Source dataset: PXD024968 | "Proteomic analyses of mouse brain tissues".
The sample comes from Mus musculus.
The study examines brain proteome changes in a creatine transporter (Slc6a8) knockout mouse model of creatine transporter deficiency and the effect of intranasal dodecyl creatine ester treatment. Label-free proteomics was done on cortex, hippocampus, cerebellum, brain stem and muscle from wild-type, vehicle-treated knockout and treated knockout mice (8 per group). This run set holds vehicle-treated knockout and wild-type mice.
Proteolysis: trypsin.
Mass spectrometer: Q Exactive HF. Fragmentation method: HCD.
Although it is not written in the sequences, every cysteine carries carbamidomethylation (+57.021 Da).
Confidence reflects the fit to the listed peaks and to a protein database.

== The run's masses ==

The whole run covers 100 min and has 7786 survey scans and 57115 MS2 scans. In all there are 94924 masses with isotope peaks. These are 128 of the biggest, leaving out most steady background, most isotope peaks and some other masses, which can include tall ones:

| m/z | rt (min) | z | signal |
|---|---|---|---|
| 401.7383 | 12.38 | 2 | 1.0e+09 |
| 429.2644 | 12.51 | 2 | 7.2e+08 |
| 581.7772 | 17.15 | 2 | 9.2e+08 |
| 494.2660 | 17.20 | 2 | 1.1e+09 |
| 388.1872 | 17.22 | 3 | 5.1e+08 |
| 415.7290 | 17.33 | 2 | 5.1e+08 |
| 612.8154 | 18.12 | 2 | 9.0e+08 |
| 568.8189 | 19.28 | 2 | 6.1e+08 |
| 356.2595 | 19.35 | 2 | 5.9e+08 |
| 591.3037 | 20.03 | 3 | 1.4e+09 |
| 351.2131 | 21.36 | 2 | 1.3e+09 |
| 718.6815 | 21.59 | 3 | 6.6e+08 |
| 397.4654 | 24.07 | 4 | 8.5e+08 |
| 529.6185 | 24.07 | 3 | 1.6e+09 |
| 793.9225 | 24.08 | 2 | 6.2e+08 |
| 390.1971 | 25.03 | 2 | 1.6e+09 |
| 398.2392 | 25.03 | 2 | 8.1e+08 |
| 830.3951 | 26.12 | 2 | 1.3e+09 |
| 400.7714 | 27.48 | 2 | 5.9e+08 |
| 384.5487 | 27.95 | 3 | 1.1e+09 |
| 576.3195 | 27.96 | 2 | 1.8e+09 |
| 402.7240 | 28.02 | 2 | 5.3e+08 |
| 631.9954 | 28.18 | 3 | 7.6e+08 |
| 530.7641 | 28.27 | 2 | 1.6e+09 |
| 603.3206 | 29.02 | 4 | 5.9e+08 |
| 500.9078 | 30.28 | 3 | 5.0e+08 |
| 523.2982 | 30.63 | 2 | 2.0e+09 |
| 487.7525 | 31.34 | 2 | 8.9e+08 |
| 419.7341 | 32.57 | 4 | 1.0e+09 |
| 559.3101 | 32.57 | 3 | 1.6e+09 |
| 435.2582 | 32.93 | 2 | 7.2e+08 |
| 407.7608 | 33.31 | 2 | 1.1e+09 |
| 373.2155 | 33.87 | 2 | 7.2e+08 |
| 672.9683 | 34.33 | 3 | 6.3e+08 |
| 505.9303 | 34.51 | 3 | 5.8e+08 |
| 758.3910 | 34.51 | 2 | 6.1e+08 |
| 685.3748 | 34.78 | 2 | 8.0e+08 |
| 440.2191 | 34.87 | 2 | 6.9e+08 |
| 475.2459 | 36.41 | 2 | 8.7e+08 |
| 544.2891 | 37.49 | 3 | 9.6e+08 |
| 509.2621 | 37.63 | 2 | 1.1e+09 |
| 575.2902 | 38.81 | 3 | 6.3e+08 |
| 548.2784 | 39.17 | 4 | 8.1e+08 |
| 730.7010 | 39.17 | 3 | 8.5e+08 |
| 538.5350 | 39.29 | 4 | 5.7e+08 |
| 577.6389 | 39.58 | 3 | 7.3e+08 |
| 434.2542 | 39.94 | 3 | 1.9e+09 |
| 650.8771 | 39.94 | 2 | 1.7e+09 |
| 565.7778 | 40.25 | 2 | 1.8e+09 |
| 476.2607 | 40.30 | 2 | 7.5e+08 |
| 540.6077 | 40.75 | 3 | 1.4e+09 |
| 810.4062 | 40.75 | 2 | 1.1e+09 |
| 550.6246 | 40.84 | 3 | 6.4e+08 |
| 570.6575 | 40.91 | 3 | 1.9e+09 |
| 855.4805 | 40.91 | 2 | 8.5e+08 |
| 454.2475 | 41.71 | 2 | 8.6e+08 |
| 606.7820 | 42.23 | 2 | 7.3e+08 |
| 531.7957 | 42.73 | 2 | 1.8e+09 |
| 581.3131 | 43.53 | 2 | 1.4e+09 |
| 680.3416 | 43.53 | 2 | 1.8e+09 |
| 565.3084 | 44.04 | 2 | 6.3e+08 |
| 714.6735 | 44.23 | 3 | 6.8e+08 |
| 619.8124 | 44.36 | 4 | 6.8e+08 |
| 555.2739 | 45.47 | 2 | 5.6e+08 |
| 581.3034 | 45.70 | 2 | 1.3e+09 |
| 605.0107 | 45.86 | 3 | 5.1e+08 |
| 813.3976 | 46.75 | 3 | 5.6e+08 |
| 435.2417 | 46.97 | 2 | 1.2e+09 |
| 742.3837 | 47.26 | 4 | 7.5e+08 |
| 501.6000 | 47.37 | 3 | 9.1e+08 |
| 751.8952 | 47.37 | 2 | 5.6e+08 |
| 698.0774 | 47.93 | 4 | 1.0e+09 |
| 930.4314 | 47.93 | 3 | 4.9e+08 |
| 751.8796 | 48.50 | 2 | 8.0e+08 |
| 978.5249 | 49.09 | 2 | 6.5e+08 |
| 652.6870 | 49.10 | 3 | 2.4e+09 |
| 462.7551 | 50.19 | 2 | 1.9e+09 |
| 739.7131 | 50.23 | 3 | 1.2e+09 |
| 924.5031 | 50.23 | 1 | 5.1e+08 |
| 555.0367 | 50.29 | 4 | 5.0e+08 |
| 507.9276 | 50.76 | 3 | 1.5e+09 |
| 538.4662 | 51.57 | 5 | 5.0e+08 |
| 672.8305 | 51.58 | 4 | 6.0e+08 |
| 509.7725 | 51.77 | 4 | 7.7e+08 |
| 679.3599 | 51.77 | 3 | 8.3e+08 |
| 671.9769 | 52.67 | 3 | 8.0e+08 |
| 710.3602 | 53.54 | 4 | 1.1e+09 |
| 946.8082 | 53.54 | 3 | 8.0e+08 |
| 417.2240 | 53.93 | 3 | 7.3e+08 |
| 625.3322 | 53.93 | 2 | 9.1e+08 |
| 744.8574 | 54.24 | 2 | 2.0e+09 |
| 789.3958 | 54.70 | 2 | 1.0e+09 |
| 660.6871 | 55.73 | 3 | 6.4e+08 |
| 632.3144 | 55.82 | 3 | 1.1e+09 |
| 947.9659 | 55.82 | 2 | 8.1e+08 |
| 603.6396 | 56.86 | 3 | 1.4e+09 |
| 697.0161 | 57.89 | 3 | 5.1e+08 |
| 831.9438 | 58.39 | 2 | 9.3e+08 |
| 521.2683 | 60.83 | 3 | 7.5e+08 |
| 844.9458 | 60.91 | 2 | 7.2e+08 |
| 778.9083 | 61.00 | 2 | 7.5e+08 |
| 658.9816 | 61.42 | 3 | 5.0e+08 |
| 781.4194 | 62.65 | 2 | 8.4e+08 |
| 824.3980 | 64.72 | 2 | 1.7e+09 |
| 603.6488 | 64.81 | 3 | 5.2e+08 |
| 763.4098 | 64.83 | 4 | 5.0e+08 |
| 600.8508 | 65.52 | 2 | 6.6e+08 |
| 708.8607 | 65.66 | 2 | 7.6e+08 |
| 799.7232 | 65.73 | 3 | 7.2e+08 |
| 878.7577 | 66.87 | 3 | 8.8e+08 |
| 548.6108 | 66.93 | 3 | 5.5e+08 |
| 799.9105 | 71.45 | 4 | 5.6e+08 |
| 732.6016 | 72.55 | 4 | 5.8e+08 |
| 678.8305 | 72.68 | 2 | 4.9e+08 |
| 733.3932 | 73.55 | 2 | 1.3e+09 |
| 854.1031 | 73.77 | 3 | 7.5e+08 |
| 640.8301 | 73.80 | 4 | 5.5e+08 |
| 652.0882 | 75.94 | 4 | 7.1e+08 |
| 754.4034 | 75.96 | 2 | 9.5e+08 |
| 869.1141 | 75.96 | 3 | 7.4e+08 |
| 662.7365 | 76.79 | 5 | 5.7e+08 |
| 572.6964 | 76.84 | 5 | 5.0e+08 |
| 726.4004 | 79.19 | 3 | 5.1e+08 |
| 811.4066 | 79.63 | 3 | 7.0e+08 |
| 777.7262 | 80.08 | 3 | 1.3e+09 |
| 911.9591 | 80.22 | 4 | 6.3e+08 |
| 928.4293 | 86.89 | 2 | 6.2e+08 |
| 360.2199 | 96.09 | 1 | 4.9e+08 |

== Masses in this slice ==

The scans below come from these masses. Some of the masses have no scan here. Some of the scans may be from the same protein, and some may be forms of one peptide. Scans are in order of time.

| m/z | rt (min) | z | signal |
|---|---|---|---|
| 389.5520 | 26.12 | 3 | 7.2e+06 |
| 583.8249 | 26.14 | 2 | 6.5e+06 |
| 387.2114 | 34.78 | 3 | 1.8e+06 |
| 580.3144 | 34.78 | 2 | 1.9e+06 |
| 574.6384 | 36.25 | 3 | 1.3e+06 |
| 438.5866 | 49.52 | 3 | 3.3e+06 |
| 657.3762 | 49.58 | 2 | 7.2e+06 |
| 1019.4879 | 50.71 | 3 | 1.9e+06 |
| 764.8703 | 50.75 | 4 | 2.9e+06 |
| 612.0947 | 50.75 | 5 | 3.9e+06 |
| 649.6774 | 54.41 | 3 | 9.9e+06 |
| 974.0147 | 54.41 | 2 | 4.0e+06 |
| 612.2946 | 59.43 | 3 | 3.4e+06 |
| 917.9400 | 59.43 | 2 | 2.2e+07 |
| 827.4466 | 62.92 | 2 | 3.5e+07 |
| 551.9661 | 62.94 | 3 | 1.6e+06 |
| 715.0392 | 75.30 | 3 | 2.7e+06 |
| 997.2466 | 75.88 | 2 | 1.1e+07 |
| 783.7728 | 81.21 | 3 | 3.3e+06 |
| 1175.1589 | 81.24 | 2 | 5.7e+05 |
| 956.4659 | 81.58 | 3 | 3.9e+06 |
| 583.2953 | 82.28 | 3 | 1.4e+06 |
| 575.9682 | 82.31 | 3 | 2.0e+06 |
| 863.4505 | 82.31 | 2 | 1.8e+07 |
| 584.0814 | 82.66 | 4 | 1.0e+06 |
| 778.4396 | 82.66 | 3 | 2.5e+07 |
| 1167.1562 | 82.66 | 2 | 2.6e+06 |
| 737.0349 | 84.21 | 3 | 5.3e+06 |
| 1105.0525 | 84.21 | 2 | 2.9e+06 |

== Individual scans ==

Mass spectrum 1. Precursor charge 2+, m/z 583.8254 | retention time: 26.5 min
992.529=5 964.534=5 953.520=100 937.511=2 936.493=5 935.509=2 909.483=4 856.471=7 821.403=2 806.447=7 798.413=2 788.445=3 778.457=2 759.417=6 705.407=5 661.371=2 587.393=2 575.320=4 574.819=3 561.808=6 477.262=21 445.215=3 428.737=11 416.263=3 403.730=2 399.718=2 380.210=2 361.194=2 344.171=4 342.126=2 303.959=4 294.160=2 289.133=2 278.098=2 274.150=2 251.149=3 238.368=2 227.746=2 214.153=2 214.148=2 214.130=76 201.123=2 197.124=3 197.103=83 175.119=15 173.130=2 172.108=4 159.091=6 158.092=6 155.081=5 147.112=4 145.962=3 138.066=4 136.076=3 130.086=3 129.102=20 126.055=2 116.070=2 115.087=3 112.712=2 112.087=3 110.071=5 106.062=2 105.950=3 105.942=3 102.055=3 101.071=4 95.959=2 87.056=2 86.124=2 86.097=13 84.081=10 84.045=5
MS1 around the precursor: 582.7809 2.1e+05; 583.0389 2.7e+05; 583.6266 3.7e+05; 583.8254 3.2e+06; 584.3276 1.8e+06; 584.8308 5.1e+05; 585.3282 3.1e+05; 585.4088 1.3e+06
Likeliest peptide: GRPPPTVTWR (confidence 99%)
Interpreted peaks: {"112.087": "imm R-NH3", "158.092": "y1-NH3", "159.091": "imm W", "173.130": "internal TV-CO", "175.119": "y1", "197.103": "b2-NH3", "201.123": "internal TV", "214.130": "b2", "294.160": "b3-NH3", "344.171": "y2-NH3", "361.194": "y2", "380.210": "y6++", "403.730": "b8++", "428.737": "y7++", "445.215": "y3-NH3", "477.262": "y8++", "574.819": "precursor-H2O++", "575.320": "precursor-NH3++", "705.407": "b7", "759.417": "y6", "778.457": "a8", "788.445": "b8-H2O", "806.447": "b8", "856.471": "y7", "935.509": "y8-H2O", "936.493": "y8-NH3", "953.520": "y8", "964.534": "a9", "992.529": "b9"}

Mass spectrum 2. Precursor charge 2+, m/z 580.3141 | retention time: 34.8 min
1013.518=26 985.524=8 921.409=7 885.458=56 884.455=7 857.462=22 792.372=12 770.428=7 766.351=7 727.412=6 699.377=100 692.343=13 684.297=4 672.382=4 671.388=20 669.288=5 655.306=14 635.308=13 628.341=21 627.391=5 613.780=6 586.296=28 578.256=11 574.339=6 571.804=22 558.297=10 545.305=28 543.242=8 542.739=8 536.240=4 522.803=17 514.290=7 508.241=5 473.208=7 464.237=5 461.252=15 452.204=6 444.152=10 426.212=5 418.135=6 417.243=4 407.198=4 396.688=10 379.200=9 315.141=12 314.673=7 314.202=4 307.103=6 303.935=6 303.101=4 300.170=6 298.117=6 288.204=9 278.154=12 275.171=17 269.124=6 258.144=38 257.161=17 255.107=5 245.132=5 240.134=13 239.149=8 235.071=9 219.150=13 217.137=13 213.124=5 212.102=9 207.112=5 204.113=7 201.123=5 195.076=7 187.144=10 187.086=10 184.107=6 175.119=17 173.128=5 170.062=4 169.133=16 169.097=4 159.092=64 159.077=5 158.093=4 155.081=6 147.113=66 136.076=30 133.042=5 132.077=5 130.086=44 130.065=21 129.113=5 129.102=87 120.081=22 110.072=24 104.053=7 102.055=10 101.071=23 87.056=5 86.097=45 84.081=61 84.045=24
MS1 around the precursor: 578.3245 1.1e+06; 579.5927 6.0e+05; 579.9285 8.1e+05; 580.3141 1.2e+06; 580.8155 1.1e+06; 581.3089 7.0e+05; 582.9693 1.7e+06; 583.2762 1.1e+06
Likeliest peptide: DRNSILWQK (confidence 99%)
Interpreted peaks: {"84.045": "imm Q-NH3", "84.081": "imm K-NH3", "86.097": "imm L/I", "87.056": "imm N", "101.071": "imm Q", "129.102": "y1-H2O", "129.113": "imm R", "130.086": "y1-NH3", "147.113": "y1", "159.092": "imm W", "255.107": "b2-NH3", "257.161": "y2-H2O", "258.144": "y2-NH3", "275.171": "y2", "461.252": "y3", "473.208": "b4", "514.290": "y8-NH3++", "522.803": "y8++", "558.297": "a5", "571.804": "precursor-NH3++", "574.339": "y4", "586.296": "b5", "671.388": "a6", "699.377": "b6", "857.462": "a7", "885.458": "b7", "985.524": "a8", "1013.518": "b8"}
Apparently also in the isolation window: NPGNQAAYEHFETMK [z=3] - b2 212.102, b3 269.124, y2 278.154, y3 379.200, y4 508.241, y6 792.372, y7 921.409

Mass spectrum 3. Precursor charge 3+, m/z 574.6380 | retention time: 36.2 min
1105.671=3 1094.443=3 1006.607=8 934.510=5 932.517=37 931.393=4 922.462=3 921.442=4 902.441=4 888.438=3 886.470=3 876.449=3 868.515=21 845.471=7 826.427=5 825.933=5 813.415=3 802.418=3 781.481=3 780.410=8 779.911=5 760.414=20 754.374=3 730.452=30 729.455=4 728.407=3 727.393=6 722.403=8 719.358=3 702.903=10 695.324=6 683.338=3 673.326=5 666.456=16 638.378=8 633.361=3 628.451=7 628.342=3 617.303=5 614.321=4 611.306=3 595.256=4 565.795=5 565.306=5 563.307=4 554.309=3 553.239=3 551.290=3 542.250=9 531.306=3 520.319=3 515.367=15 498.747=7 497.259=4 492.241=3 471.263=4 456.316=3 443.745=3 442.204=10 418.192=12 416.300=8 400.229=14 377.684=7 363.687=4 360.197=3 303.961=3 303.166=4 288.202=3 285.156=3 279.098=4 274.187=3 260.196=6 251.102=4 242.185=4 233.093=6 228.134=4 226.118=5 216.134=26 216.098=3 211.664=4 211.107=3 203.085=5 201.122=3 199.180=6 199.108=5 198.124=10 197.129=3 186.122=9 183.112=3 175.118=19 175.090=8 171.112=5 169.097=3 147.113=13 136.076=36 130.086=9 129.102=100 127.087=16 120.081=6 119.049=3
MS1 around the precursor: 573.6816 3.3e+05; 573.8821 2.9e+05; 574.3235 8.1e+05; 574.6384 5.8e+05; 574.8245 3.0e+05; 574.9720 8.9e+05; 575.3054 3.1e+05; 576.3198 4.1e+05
Likeliest peptide: YDGGSHVTNYIVLKR (confidence 99%)
Interpreted peaks: {"136.076": "imm Y", "175.118": "y1", "251.102": "a2", "279.098": "b2", "416.300": "y3", "515.367": "y4", "628.451": "y5", "722.403": "y13++", "779.911": "y14++", "780.410": "y14++ M+1", "931.393": "b9", "1006.607": "y8", "1094.443": "b10", "1105.671": "y9"}

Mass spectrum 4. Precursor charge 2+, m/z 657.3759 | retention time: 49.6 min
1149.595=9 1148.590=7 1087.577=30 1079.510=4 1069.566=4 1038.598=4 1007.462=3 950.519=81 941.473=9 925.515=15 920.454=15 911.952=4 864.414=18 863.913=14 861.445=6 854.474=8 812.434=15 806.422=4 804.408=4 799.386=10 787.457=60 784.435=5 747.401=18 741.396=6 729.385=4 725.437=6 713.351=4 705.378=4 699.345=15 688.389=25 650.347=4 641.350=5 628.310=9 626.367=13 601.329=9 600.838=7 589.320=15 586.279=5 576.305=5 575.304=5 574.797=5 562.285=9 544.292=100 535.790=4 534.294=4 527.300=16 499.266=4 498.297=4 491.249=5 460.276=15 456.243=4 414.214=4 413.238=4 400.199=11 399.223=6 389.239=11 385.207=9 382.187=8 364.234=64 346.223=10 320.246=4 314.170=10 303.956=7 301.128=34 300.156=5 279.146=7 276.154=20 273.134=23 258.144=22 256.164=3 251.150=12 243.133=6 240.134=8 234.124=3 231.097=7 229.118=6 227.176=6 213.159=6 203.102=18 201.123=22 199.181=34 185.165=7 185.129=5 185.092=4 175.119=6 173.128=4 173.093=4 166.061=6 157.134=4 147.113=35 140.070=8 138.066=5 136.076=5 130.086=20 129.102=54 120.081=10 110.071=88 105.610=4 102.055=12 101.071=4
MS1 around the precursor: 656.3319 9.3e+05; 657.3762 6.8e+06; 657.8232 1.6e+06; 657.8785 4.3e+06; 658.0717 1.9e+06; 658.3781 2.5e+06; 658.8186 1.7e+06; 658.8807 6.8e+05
Likeliest peptide: IIHYVVEALEK (confidence 99%)
Interpreted peaks: {"102.055": "imm E", "110.071": "imm H", "129.102": "y1-H2O", "130.086": "y1-NH3", "136.076": "imm Y", "147.113": "y1", "157.134": "internal AL-CO", "185.129": "internal AL", "199.181": "a2", "201.123": "internal VE-CO", "227.176": "b2", "229.118": "internal VE", "243.133": "internal LE", "251.150": "internal IH", "258.144": "y2-H2O", "273.134": "internal HY-CO", "276.154": "y2", "300.156": "internal VEA", "301.128": "internal HY", "314.170": "internal EAL", "346.223": "b3-H2O", "364.234": "b3", "389.239": "y3", "399.223": "internal VVEA", "400.199": "internal HYV", "413.238": "internal VEAL", "414.214": "internal IHY", "460.276": "y4", "491.249": "internal YVVE", "499.266": "internal HYVV", "527.300": "b4", "544.292": "y9++", "589.320": "y5", "600.838": "y10++", "626.367": "b5", "688.389": "y6", "725.437": "b6", "787.457": "y7", "854.474": "b7", "925.515": "b8", "950.519": "y8", "1038.598": "b9", "1069.566": "y9-H2O", "1087.577": "y9"}

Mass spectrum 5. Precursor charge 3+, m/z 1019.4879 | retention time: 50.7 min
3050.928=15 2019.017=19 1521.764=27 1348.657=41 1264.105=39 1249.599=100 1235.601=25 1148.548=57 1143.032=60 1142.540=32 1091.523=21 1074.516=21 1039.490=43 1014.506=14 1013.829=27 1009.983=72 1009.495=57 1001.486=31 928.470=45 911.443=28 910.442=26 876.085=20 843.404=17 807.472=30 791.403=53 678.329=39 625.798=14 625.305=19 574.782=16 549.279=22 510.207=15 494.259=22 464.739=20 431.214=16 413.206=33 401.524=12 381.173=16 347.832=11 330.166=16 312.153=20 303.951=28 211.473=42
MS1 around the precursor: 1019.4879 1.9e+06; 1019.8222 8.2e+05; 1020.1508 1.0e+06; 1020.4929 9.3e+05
Likeliest peptide: ESITVGWHEPVSNGGSAVTGYHLEMKDR (confidence 99%)
Interpreted peaks: {"312.153": "b3-H2O", "330.166": "b3", "413.206": "b4-H2O", "431.214": "b4", "464.739": "y7++", "510.207": "internal GWHE", "549.279": "y4", "574.782": "y9++", "625.305": "y10++", "678.329": "y5", "791.403": "y6", "910.442": "b8", "911.443": "y17++", "928.470": "y7", "1009.495": "y19++", "1013.829": "precursor-NH3+++", "1039.490": "b9", "1074.516": "y8-NH3", "1091.523": "y8", "1142.540": "y21++", "1143.032": "y21++ M+1", "1148.548": "y9", "1235.601": "b11", "1249.599": "y10", "1264.105": "y23++", "1348.657": "y11"}

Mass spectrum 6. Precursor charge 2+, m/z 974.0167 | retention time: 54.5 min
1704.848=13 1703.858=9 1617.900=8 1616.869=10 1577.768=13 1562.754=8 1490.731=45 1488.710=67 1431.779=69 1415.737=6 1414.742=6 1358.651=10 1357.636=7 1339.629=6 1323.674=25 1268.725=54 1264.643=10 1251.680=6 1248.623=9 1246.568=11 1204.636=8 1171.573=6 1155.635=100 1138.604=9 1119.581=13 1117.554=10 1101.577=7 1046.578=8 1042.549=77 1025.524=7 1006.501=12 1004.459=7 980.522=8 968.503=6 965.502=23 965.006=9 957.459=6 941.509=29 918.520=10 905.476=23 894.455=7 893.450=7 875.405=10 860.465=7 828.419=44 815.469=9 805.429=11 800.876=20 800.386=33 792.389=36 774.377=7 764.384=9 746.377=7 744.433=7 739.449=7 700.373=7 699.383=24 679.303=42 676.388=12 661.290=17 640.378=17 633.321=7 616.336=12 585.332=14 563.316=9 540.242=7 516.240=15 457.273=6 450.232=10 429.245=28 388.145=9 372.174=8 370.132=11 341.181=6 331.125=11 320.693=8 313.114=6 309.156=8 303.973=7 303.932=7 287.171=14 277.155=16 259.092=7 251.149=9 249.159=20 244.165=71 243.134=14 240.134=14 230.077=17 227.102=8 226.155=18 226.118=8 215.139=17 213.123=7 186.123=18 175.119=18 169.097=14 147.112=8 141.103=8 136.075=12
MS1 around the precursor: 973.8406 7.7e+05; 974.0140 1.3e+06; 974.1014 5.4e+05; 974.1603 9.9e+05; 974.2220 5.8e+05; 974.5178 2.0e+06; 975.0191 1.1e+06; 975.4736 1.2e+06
Likeliest peptide: NDTGKYILTIENGVGQPK (confidence 99%)
Interpreted peaks: {"136.075": "imm Y", "147.112": "y1", "186.123": "internal GK", "215.139": "internal LT", "226.118": "internal QP", "226.155": "y2-H2O", "230.077": "b2", "243.134": "internal IE", "244.165": "y2", "249.159": "internal YI-CO", "277.155": "internal YI", "287.171": "internal TGK", "313.114": "b3-H2O", "331.125": "b3", "370.132": "b4-H2O", "388.145": "b4", "429.245": "y4", "450.232": "internal TGKY", "516.240": "b5", "585.332": "y6", "661.290": "b6-H2O", "679.303": "b6", "699.383": "y7", "774.377": "b7-H2O", "792.389": "b7", "828.419": "y8", "905.476": "b8", "941.509": "y9", "965.006": "precursor-H2O++", "965.502": "precursor-NH3++", "1025.524": "y10-NH3", "1042.549": "y10", "1138.604": "y11-NH3", "1155.635": "y11", "1251.680": "y12-NH3", "1268.725": "y12", "1414.742": "y13-NH3", "1415.737": "y13-NH3 M+1", "1431.779": "y13", "1703.858": "b16", "1704.848": "b16 M+1"}

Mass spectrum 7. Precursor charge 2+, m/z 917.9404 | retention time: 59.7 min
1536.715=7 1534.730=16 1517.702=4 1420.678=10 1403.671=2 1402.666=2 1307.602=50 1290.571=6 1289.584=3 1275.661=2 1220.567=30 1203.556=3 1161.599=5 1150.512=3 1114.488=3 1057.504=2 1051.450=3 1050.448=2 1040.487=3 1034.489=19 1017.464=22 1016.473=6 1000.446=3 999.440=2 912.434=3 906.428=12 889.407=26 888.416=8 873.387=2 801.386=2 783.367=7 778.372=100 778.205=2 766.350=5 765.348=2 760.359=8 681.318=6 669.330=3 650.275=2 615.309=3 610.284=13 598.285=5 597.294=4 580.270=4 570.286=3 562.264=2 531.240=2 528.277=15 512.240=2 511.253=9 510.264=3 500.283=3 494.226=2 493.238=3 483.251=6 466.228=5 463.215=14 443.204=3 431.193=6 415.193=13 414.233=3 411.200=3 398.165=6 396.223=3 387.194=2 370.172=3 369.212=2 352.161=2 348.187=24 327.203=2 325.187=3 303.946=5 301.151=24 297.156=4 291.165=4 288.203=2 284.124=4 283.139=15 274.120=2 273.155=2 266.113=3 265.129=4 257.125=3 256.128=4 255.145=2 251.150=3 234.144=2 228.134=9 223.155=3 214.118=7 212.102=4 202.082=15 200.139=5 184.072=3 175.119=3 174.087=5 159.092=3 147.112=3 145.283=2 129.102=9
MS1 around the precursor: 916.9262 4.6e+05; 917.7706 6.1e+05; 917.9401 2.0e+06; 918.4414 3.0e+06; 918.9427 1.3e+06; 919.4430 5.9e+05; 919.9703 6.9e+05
Likeliest peptide: NSVNLSWQQPAFDGGSK (confidence 99%)
Interpreted peaks: {"129.102": "y1-H2O", "147.112": "y1", "159.092": "imm W", "174.087": "a2", "184.072": "b2-H2O", "200.139": "internal NL-CO", "202.082": "b2", "214.118": "internal VN", "228.134": "internal NL", "234.144": "y2", "257.125": "internal QQ", "273.155": "a3", "274.120": "internal SW", "283.139": "b3-H2O", "284.124": "b3-NH3", "291.165": "y3", "297.156": "internal QPA", "301.151": "b3", "327.203": "internal VNL", "348.187": "y4", "398.165": "b4-NH3", "414.233": "internal SVNL", "415.193": "b4", "431.193": "internal PAFD", "443.204": "internal WQQ", "463.215": "y5", "500.283": "a5", "510.264": "b5-H2O", "511.253": "b5-NH3", "528.277": "b5", "597.294": "b6-H2O", "598.285": "b6-NH3", "610.284": "y6", "615.309": "b6", "681.318": "y7", "760.359": "y8-H2O", "778.372": "y8", "801.386": "b7", "888.416": "y9-H2O", "889.407": "y9-NH3", "906.428": "y9", "1016.473": "y10-H2O", "1017.464": "y10-NH3", "1034.489": "y10", "1040.487": "b9-NH3", "1057.504": "b9", "1220.567": "y11", "1289.584": "y12-H2O", "1290.571": "y12-NH3", "1307.602": "y12", "1402.666": "y13-H2O", "1403.671": "y13-H2O M+1", "1420.678": "y13", "1517.702": "y14-NH3", "1534.730": "y14"}

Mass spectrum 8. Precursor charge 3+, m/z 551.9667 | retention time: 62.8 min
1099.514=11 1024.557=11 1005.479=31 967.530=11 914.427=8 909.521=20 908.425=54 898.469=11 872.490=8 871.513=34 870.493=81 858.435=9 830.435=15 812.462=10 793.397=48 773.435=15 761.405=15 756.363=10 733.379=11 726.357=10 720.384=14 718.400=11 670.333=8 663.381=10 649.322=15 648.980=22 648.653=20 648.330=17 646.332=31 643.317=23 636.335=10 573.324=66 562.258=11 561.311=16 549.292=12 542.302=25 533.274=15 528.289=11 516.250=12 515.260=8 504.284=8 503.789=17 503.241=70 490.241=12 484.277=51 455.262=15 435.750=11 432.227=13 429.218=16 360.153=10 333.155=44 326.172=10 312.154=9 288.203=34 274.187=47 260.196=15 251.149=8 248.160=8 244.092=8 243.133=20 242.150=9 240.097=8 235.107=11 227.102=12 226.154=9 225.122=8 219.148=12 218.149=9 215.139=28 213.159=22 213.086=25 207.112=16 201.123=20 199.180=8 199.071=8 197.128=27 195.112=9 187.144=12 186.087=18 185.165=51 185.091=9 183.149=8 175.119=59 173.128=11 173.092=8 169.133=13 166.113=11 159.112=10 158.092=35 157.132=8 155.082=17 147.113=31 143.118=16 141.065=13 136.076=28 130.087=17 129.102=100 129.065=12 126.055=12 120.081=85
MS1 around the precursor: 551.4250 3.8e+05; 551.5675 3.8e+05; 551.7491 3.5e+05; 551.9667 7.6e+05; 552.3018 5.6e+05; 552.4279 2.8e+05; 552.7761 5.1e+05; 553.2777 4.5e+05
Likeliest peptide: NAFVTPGPPSIPEVTK (confidence 99%)
Interpreted peaks: {"120.081": "imm F", "129.102": "y1-H2O", "130.087": "y1-NH3", "147.113": "y1", "158.092": "a2", "186.087": "b2", "248.160": "y2", "326.172": "internal PEV", "333.155": "b3", "432.227": "b4", "435.750": "y8++", "484.277": "y9++", "515.260": "b5-H2O", "516.250": "b5-NH3", "533.274": "b5", "561.311": "y11++", "573.324": "y5", "773.435": "y7", "870.493": "y8", "1024.557": "y10"}

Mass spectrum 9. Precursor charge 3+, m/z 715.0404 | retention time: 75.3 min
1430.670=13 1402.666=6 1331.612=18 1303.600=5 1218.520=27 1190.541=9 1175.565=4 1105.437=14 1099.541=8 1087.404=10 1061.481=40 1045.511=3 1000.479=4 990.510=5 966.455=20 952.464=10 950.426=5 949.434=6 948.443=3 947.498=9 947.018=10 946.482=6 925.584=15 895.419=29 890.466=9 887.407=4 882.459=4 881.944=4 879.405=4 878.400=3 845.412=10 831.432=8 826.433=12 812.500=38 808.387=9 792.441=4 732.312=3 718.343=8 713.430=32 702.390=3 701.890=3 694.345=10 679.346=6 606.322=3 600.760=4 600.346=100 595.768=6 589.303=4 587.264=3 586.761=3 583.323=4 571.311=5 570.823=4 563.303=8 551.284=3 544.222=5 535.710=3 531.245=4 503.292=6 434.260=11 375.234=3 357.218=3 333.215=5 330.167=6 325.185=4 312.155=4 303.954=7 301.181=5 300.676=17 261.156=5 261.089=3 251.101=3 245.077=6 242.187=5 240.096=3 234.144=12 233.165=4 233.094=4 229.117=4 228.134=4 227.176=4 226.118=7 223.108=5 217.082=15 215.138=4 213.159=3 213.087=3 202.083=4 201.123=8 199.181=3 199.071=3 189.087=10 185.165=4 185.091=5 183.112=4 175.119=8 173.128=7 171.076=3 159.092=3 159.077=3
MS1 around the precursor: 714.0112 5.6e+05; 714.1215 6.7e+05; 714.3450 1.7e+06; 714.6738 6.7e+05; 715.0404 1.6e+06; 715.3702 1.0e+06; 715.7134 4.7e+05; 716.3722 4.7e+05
Likeliest peptide: YSIQNTDSSSLLVIPQVTR plus a sodium ion in place of a proton (+21.982 Da), site not determined (confidence 90%)
Interpreted peaks: {"173.128": "internal SI-CO", "175.119": "y1", "183.112": "internal SI-H2O", "185.165": "internal LV-CO", "199.181": "internal LL-CO", "201.123": "internal SI", "213.159": "internal LV", "223.108": "a2", "226.118": "internal PQ", "227.176": "internal LL", "228.134": "internal QV", "233.094": "b2-H2O", "251.101": "b2", "300.676": "y5++", "325.185": "internal PQV", "357.218": "y6++", "375.234": "y3", "503.292": "y4", "583.323": "y5-NH3", "600.346": "y5", "713.430": "y6", "812.500": "y7", "826.433": "y15++", "881.944": "y16-NH3++", "890.466": "y16++", "925.584": "y8", "990.510": "y18++", "1105.437": "b10", "1218.520": "b11", "1331.612": "b12", "1430.670": "b13"}

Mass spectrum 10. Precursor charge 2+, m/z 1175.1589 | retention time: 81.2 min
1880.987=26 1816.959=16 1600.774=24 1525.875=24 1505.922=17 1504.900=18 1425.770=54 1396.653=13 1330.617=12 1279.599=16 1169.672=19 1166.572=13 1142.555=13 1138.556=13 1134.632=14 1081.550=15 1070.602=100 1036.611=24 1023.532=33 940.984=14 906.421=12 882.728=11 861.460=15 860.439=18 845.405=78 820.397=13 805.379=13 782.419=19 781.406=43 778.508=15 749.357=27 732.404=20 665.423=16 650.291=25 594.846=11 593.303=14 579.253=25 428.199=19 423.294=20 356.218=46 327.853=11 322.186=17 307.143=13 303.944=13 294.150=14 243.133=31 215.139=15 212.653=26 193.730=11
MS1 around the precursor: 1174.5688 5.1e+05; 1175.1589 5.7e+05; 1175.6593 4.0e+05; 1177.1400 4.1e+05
Likeliest peptide: ELLLPVLIKDQLEPPEIDM[+15.9949]K (confidence 90%)
Interpreted peaks: {"215.139": "a2", "243.133": "b2", "294.150": "y2", "356.218": "b3", "423.294": "internal LLPV", "665.423": "b6", "778.508": "b7", "781.406": "y7-CH4SO", "845.405": "y7", "1023.532": "y9-CH4SO", "1330.617": "y11", "1504.900": "b13", "1880.987": "y16"}

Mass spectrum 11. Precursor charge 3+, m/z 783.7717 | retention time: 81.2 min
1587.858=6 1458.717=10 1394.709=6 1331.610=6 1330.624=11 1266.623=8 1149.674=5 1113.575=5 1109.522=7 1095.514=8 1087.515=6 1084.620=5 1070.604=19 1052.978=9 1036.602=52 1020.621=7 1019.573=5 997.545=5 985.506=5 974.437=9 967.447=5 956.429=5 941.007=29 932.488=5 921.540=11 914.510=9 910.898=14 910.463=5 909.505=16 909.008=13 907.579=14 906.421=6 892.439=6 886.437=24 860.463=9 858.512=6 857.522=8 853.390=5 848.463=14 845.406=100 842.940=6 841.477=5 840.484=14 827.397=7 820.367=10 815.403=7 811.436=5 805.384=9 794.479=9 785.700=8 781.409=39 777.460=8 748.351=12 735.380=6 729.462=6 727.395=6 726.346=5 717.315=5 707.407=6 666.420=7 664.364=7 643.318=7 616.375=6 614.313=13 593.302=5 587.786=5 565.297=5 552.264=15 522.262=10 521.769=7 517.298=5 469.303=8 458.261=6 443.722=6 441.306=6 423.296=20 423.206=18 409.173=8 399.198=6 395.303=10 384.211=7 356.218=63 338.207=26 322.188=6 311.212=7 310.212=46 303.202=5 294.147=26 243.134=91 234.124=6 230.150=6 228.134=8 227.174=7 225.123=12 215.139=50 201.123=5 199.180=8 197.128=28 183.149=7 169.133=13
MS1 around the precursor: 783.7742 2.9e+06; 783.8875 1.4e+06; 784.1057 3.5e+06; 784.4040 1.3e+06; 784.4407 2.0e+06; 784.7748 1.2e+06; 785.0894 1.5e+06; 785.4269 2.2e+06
Same neutral mass as scan 10, in a different charge state and at about the same time. Shared peaks include that scan's b2, b3, y2, y7 and y11.
Likeliest peptide: ELLLPVLIKDQLEPPEIDM[+15.9949]K (confidence 99%)
Interpreted peaks: {"169.133": "internal PV-CO", "197.128": "internal PV", "199.180": "internal LL-CO", "215.139": "a2", "225.123": "b2-H2O", "227.174": "internal LL", "230.150": "y2-CH4SO", "243.134": "b2", "294.147": "y2", "310.212": "internal LPV", "338.207": "b3-H2O", "356.218": "b3", "409.173": "y3", "423.206": "y7++", "423.296": "internal LLPV", "441.306": "a4", "458.261": "y4-CH4SO", "469.303": "b4", "522.262": "y4", "552.264": "internal PPEID", "666.420": "internal PVLIKD", "748.351": "y6", "781.409": "y7-CH4SO", "827.397": "y7-H2O", "841.477": "b15-NH3++", "842.940": "y14++", "845.406": "y7", "909.008": "y16-CH4SO++", "909.505": "y16-CH4SO++ M+1", "914.510": "b16++", "932.488": "y16-NH3++", "941.007": "y16++", "956.429": "y8-H2O", "974.437": "y8", "997.545": "y17++", "1019.573": "b18-H2O++", "1087.515": "y9", "1266.623": "y11-CH4SO", "1330.624": "y11", "1394.709": "y12-CH4SO", "1458.717": "y12"}

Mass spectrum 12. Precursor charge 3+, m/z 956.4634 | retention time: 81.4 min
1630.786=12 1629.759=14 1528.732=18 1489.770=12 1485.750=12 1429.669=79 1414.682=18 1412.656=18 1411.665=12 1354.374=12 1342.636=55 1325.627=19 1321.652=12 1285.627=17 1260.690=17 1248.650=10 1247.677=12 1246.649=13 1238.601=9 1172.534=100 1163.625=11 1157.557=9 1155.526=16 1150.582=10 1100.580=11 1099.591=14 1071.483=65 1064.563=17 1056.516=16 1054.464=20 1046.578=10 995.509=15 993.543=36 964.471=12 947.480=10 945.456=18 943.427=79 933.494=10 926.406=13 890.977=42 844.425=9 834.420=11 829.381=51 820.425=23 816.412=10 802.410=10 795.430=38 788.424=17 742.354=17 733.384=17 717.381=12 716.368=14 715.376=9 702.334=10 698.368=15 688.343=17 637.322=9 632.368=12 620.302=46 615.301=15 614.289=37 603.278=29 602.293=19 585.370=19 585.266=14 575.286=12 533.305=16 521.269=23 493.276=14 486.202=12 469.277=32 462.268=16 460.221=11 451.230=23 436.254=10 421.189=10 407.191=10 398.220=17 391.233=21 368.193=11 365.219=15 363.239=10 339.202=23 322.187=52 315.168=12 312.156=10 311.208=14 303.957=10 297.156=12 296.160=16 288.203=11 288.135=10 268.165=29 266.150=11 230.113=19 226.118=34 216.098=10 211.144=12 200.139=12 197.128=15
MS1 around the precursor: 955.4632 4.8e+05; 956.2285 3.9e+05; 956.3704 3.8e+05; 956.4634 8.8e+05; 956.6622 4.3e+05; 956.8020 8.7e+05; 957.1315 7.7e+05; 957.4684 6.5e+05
Likeliest peptide: ASFTNVIETQFTVSGLTQNSQYEFR (confidence 99%)
Interpreted peaks: {"216.098": "internal TN", "226.118": "y3++", "230.113": "internal TQ", "288.135": "b3-H2O", "297.156": "internal TNV-H2O", "315.168": "internal TNV", "322.187": "y2", "407.191": "b4", "451.230": "y3", "602.293": "b6-H2O", "603.278": "b6-NH3", "614.289": "y4", "620.302": "b6", "715.376": "b7-H2O", "716.368": "b7-NH3", "733.384": "b7", "742.354": "y5", "829.381": "y6", "844.425": "b8-H2O", "926.406": "y7-NH3", "943.427": "y7", "945.456": "b9-H2O", "1054.464": "y8-NH3", "1071.483": "y8", "1172.534": "y9", "1238.601": "b11", "1285.627": "y10", "1321.652": "b12-H2O", "1325.627": "y11-NH3", "1342.636": "y11", "1411.665": "y12-H2O", "1412.656": "y12-NH3", "1429.669": "y12", "1528.732": "y13"}

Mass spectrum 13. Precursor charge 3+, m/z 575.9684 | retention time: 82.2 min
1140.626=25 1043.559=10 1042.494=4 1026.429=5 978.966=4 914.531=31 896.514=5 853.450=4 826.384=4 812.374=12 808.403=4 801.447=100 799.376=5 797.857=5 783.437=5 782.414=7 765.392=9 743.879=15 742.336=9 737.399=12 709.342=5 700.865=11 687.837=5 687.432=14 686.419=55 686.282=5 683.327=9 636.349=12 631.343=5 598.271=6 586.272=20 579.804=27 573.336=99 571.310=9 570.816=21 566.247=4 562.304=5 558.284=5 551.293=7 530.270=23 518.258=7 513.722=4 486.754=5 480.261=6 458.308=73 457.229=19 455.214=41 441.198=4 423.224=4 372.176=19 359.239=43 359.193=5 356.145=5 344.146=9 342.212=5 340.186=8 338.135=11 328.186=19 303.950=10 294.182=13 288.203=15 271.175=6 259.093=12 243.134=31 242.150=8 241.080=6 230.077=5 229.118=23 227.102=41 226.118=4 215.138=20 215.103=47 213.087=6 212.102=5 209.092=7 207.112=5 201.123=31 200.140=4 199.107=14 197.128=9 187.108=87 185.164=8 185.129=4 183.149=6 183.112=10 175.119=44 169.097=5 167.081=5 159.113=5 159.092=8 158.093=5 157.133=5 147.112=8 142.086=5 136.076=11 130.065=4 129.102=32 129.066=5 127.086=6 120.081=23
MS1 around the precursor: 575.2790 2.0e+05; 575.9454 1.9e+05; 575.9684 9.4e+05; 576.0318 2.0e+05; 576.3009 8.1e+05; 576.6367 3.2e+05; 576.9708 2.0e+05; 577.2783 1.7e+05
Likeliest peptide: DVLEEPEIDLDVALR (confidence 99%)
Interpreted peaks: {"157.133": "internal AL-CO", "158.093": "y1-NH3", "175.119": "y1", "185.129": "internal AL", "187.108": "a2", "199.107": "internal EP-CO", "201.123": "internal ID-CO", "209.092": "internal EP-H2O", "215.103": "b2", "215.138": "internal LE-CO", "227.102": "internal EP", "229.118": "internal ID", "241.080": "internal EE-H2O", "243.134": "internal LE", "259.093": "internal EE", "271.175": "y2-NH3", "288.203": "y2", "328.186": "b3", "338.135": "internal EEP-H2O", "340.186": "internal PEI", "342.212": "y3-NH3", "344.146": "internal DLD", "356.145": "internal EEP", "359.239": "y3", "372.176": "internal LEE", "455.214": "internal PEID", "457.229": "b4", "458.308": "y4", "562.304": "y10-NH3++", "570.816": "y10++", "573.336": "y5", "586.272": "b5", "683.327": "b6", "686.419": "y6", "783.437": "y7-H2O", "801.447": "y7", "812.374": "b7", "896.514": "y8-H2O", "914.531": "y8", "1140.626": "y10"}

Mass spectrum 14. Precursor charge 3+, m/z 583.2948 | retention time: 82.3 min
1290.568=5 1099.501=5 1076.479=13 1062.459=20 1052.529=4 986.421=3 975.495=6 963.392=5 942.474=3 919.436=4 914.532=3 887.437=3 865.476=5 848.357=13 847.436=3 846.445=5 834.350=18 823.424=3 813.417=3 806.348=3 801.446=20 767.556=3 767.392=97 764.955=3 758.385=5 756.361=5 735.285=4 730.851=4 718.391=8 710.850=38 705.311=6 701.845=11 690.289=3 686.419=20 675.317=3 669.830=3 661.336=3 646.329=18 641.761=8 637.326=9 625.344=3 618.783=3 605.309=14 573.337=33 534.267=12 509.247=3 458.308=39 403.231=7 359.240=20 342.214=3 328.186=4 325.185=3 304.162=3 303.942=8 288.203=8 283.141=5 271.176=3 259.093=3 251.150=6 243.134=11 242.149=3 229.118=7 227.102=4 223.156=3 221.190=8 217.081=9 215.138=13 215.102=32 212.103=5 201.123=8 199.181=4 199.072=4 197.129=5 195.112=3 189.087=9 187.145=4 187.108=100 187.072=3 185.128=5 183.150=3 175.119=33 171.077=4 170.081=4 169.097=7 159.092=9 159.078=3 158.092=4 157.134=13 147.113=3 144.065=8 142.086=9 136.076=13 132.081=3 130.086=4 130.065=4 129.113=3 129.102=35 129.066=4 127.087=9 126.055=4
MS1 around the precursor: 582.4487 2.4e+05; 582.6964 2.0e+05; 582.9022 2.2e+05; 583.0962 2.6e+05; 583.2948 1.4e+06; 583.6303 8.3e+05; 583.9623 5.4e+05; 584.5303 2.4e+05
Against scan 13, the neutral mass is about 21.98 Da heavier. Shared peaks include that scan's y1, y2, y3, y4, y5, y6, y7 and y8. Shifted by that mass: that scan's b6 to 705.311, b7 to 834.350.
Likeliest peptide: DVLEEPEIDLDVALR with a sodium ion in place of a proton (+21.982 Da); the site is not settled (confidence 90%)
Interpreted peaks: {"129.113": "imm R", "157.134": "internal AL-CO", "158.092": "y1-NH3", "175.119": "y1", "185.128": "internal AL", "187.108": "a2", "201.123": "internal ID-CO", "215.102": "b2", "215.138": "internal LE-CO", "227.102": "internal PE", "229.118": "internal ID", "243.134": "internal LE", "271.176": "y2-NH3", "288.203": "y2", "328.186": "b3", "342.214": "y3-NH3", "359.240": "y3", "458.308": "y4", "573.337": "y5", "637.326": "y11-H2O++", "646.329": "y11++", "686.419": "y6", "701.845": "y12-H2O++", "705.311": "b6", "710.850": "y12++", "758.385": "y13-H2O++", "767.392": "y13++", "801.446": "y7", "806.348": "a7", "834.350": "b7", "914.532": "y8", "1062.459": "b9", "1290.568": "b11"}

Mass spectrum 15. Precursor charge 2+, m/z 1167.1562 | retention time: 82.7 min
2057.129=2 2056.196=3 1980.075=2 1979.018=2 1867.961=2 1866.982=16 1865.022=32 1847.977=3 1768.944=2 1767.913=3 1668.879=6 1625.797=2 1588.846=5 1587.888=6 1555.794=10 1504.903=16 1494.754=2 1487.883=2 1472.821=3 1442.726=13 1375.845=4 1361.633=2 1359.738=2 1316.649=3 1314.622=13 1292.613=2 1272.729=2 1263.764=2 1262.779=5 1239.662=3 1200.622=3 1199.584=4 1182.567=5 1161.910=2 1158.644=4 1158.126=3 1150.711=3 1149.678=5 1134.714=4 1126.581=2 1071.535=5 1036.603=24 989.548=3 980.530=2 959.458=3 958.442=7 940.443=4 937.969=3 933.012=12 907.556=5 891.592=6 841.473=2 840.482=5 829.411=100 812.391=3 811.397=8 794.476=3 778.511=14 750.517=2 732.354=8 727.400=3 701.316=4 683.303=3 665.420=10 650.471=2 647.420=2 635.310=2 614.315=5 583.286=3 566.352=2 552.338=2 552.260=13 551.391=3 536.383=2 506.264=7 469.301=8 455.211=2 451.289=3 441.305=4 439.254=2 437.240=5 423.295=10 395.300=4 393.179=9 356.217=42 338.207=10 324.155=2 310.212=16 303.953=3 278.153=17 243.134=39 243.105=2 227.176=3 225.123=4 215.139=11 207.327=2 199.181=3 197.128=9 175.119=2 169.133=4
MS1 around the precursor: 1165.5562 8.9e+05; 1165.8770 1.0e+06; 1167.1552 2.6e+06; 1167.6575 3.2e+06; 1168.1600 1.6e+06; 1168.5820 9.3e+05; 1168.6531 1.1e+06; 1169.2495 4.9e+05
Relative to scan 11, the neutral mass is about 16.00 Da lighter. The peaks in common include scan 11's b2, b3 and b4. Moved by the same mass: scan 11's y2 to 278.153, y3 to 393.179, y4 to 506.264, y6 to 732.354, y7 to 829.411.
Likeliest peptide: ELLLPVLIKDQLEPPEIDMK (confidence 99%)
Interpreted peaks: {"169.133": "internal PV-CO", "197.128": "internal PV", "199.181": "internal LL-CO", "215.139": "a2", "225.123": "b2-H2O", "227.176": "internal LL", "243.134": "b2", "278.153": "y2", "310.212": "internal LPV", "324.155": "internal EPP", "338.207": "b3-H2O", "356.217": "b3", "393.179": "y3", "423.295": "internal LLPV", "437.240": "internal LEPP", "441.305": "a4", "451.289": "b4-H2O", "455.211": "internal PEID", "469.301": "b4", "506.264": "y4", "551.391": "internal PVLIK", "566.352": "b5", "635.310": "y5", "647.420": "b6-H2O", "665.420": "b6", "683.303": "internal PPEIDM", "732.354": "y6", "778.511": "b7", "811.397": "y7-H2O", "812.391": "y7-NH3", "829.411": "y7", "891.592": "b8", "933.012": "y16++", "940.443": "y8-H2O", "958.442": "y8", "980.530": "y17-H2O++", "989.548": "y17++", "1071.535": "y9", "1134.714": "b10", "1158.644": "precursor-NH3++", "1182.567": "y10-NH3", "1199.584": "y10", "1262.779": "b11", "1314.622": "y11", "1375.845": "b12", "1442.726": "y12", "1487.883": "b13-NH3", "1504.903": "b13", "1555.794": "y13", "1668.879": "y14", "1847.977": "y16-NH3", "1865.022": "y16", "2056.196": "b18"}

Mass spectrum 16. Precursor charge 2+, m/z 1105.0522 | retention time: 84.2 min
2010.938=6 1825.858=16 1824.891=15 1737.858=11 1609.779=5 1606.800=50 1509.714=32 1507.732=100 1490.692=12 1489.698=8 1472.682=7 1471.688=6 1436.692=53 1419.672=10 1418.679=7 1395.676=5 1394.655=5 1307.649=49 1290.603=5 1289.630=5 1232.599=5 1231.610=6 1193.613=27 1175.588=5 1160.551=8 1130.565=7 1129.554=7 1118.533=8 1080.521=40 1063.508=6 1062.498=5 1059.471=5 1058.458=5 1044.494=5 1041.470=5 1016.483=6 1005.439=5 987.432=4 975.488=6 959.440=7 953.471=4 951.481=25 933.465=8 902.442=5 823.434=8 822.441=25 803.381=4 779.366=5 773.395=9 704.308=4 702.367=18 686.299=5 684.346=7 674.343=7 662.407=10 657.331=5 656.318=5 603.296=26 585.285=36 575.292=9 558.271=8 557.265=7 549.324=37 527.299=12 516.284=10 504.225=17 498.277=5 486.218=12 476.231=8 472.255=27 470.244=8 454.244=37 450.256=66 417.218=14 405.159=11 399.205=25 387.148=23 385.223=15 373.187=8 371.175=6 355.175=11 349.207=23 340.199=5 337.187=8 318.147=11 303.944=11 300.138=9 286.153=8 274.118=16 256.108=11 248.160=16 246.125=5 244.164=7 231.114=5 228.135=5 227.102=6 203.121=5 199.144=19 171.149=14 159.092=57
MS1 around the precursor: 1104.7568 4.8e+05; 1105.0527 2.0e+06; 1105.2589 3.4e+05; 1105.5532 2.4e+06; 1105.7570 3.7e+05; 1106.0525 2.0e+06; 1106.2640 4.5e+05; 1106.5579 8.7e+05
Likeliest peptide: VVWSMVAENLEECIVTTTK (confidence 99%)
Interpreted peaks: {"159.092": "imm W", "171.149": "a2", "199.144": "b2", "203.121": "internal MV-CO", "228.135": "internal NL", "231.114": "internal MV", "246.125": "internal WS-CO", "248.160": "y2", "256.108": "internal WS-H2O", "274.118": "internal WS", "286.153": "internal VW", "300.138": "internal SMV-H2O", "318.147": "internal SMV", "349.207": "y3", "355.175": "internal VWS-H2O", "373.187": "internal VWS", "385.223": "b3", "387.148": "internal WSM-H2O", "405.159": "internal WSM", "450.256": "y4", "454.244": "b4-H2O", "472.255": "b4", "486.218": "internal ENLE", "504.225": "internal VWSM", "549.324": "y5", "585.285": "b5-H2O", "603.296": "b5", "662.407": "y6", "684.346": "b6-H2O", "702.367": "b6", "773.395": "b7", "822.441": "y7", "902.442": "b8", "933.465": "y8-H2O", "951.481": "y8", "1016.483": "b9", "1080.521": "y9", "1175.588": "y10-H2O", "1193.613": "y10", "1289.630": "y11-H2O", "1307.649": "y11", "1418.679": "y12-H2O", "1419.672": "y12-NH3", "1436.692": "y12", "1490.692": "y13-NH3", "1507.732": "y13", "1606.800": "y14", "2010.938": "y17"}

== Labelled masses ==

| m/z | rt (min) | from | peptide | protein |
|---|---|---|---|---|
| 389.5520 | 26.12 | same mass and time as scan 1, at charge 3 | GRPPPTVTWR | Ttn |
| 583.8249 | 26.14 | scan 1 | GRPPPTVTWR | Ttn |
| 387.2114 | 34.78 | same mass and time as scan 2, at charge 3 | DRNSILWQK | Ttn |
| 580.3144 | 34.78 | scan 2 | DRNSILWQK | Ttn |
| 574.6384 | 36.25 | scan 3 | YDGGSHVTNYIVLKR | Ttn |
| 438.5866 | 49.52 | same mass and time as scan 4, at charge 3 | IIHYVVEALEK | Ttn |
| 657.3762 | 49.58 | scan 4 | IIHYVVEALEK | Ttn |
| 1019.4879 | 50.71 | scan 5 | ESITVGWHEPVSNGGSAVTGYHLEMKDR | Ttn |
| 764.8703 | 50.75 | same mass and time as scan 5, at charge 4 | ESITVGWHEPVSNGGSAVTGYHLEMKDR | Ttn |
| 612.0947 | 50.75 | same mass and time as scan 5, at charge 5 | ESITVGWHEPVSNGGSAVTGYHLEMKDR | Ttn |
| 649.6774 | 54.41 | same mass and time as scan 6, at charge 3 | NDTGKYILTIENGVGQPK | Ttn |
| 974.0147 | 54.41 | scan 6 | NDTGKYILTIENGVGQPK | Ttn |
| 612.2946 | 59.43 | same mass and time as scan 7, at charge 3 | NSVNLSWQQPAFDGGSK | Ttn |
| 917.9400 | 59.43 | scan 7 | NSVNLSWQQPAFDGGSK | Ttn |
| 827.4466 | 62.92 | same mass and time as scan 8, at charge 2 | NAFVTPGPPSIPEVTK | Ttn |
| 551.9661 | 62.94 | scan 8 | NAFVTPGPPSIPEVTK | Ttn |
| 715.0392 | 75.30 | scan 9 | YSIQNTDSSSLLVIPQVTR plus a sodium ion in place of a proton (+21.982 Da), site not determined | Ttn |
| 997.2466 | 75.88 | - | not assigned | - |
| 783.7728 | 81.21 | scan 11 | ELLLPVLIKDQLEPPEIDM[+15.9949]K | Ttn |
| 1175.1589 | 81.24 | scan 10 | ELLLPVLIKDQLEPPEIDM[+15.9949]K | Ttn |
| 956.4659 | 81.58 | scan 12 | ASFTNVIETQFTVSGLTQNSQYEFR | Ttn |
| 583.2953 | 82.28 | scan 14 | DVLEEPEIDLDVALR + a sodium ion in place of a proton (+21.982 Da) (site open) | Ttn |
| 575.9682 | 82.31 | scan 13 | DVLEEPEIDLDVALR | Ttn |
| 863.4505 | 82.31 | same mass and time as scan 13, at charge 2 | DVLEEPEIDLDVALR | Ttn |
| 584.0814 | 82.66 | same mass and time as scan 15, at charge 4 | ELLLPVLIKDQLEPPEIDMK | Ttn |
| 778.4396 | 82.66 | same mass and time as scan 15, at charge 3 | ELLLPVLIKDQLEPPEIDMK | Ttn |
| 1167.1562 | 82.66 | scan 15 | ELLLPVLIKDQLEPPEIDMK | Ttn |
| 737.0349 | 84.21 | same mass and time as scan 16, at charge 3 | VVWSMVAENLEECIVTTTK | Ttn |
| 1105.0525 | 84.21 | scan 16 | VVWSMVAENLEECIVTTTK | Ttn |

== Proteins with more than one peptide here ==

- Scans 1, 2, 3, 4, 5, 6, 7, 8, 9, 10, 11, 12, 13, 14, 15 and 16: 13 peptides of Titin (Ttn, A2ASS6). These scans cover residues 28195-28205, 28249-28268, 28385-28399, 28473-28507, 28571-28587, 28606-28630, 28800-28818, 28850-28865, 29053-29067, 29086-29095 and 29107-29143 of its 35213 residues.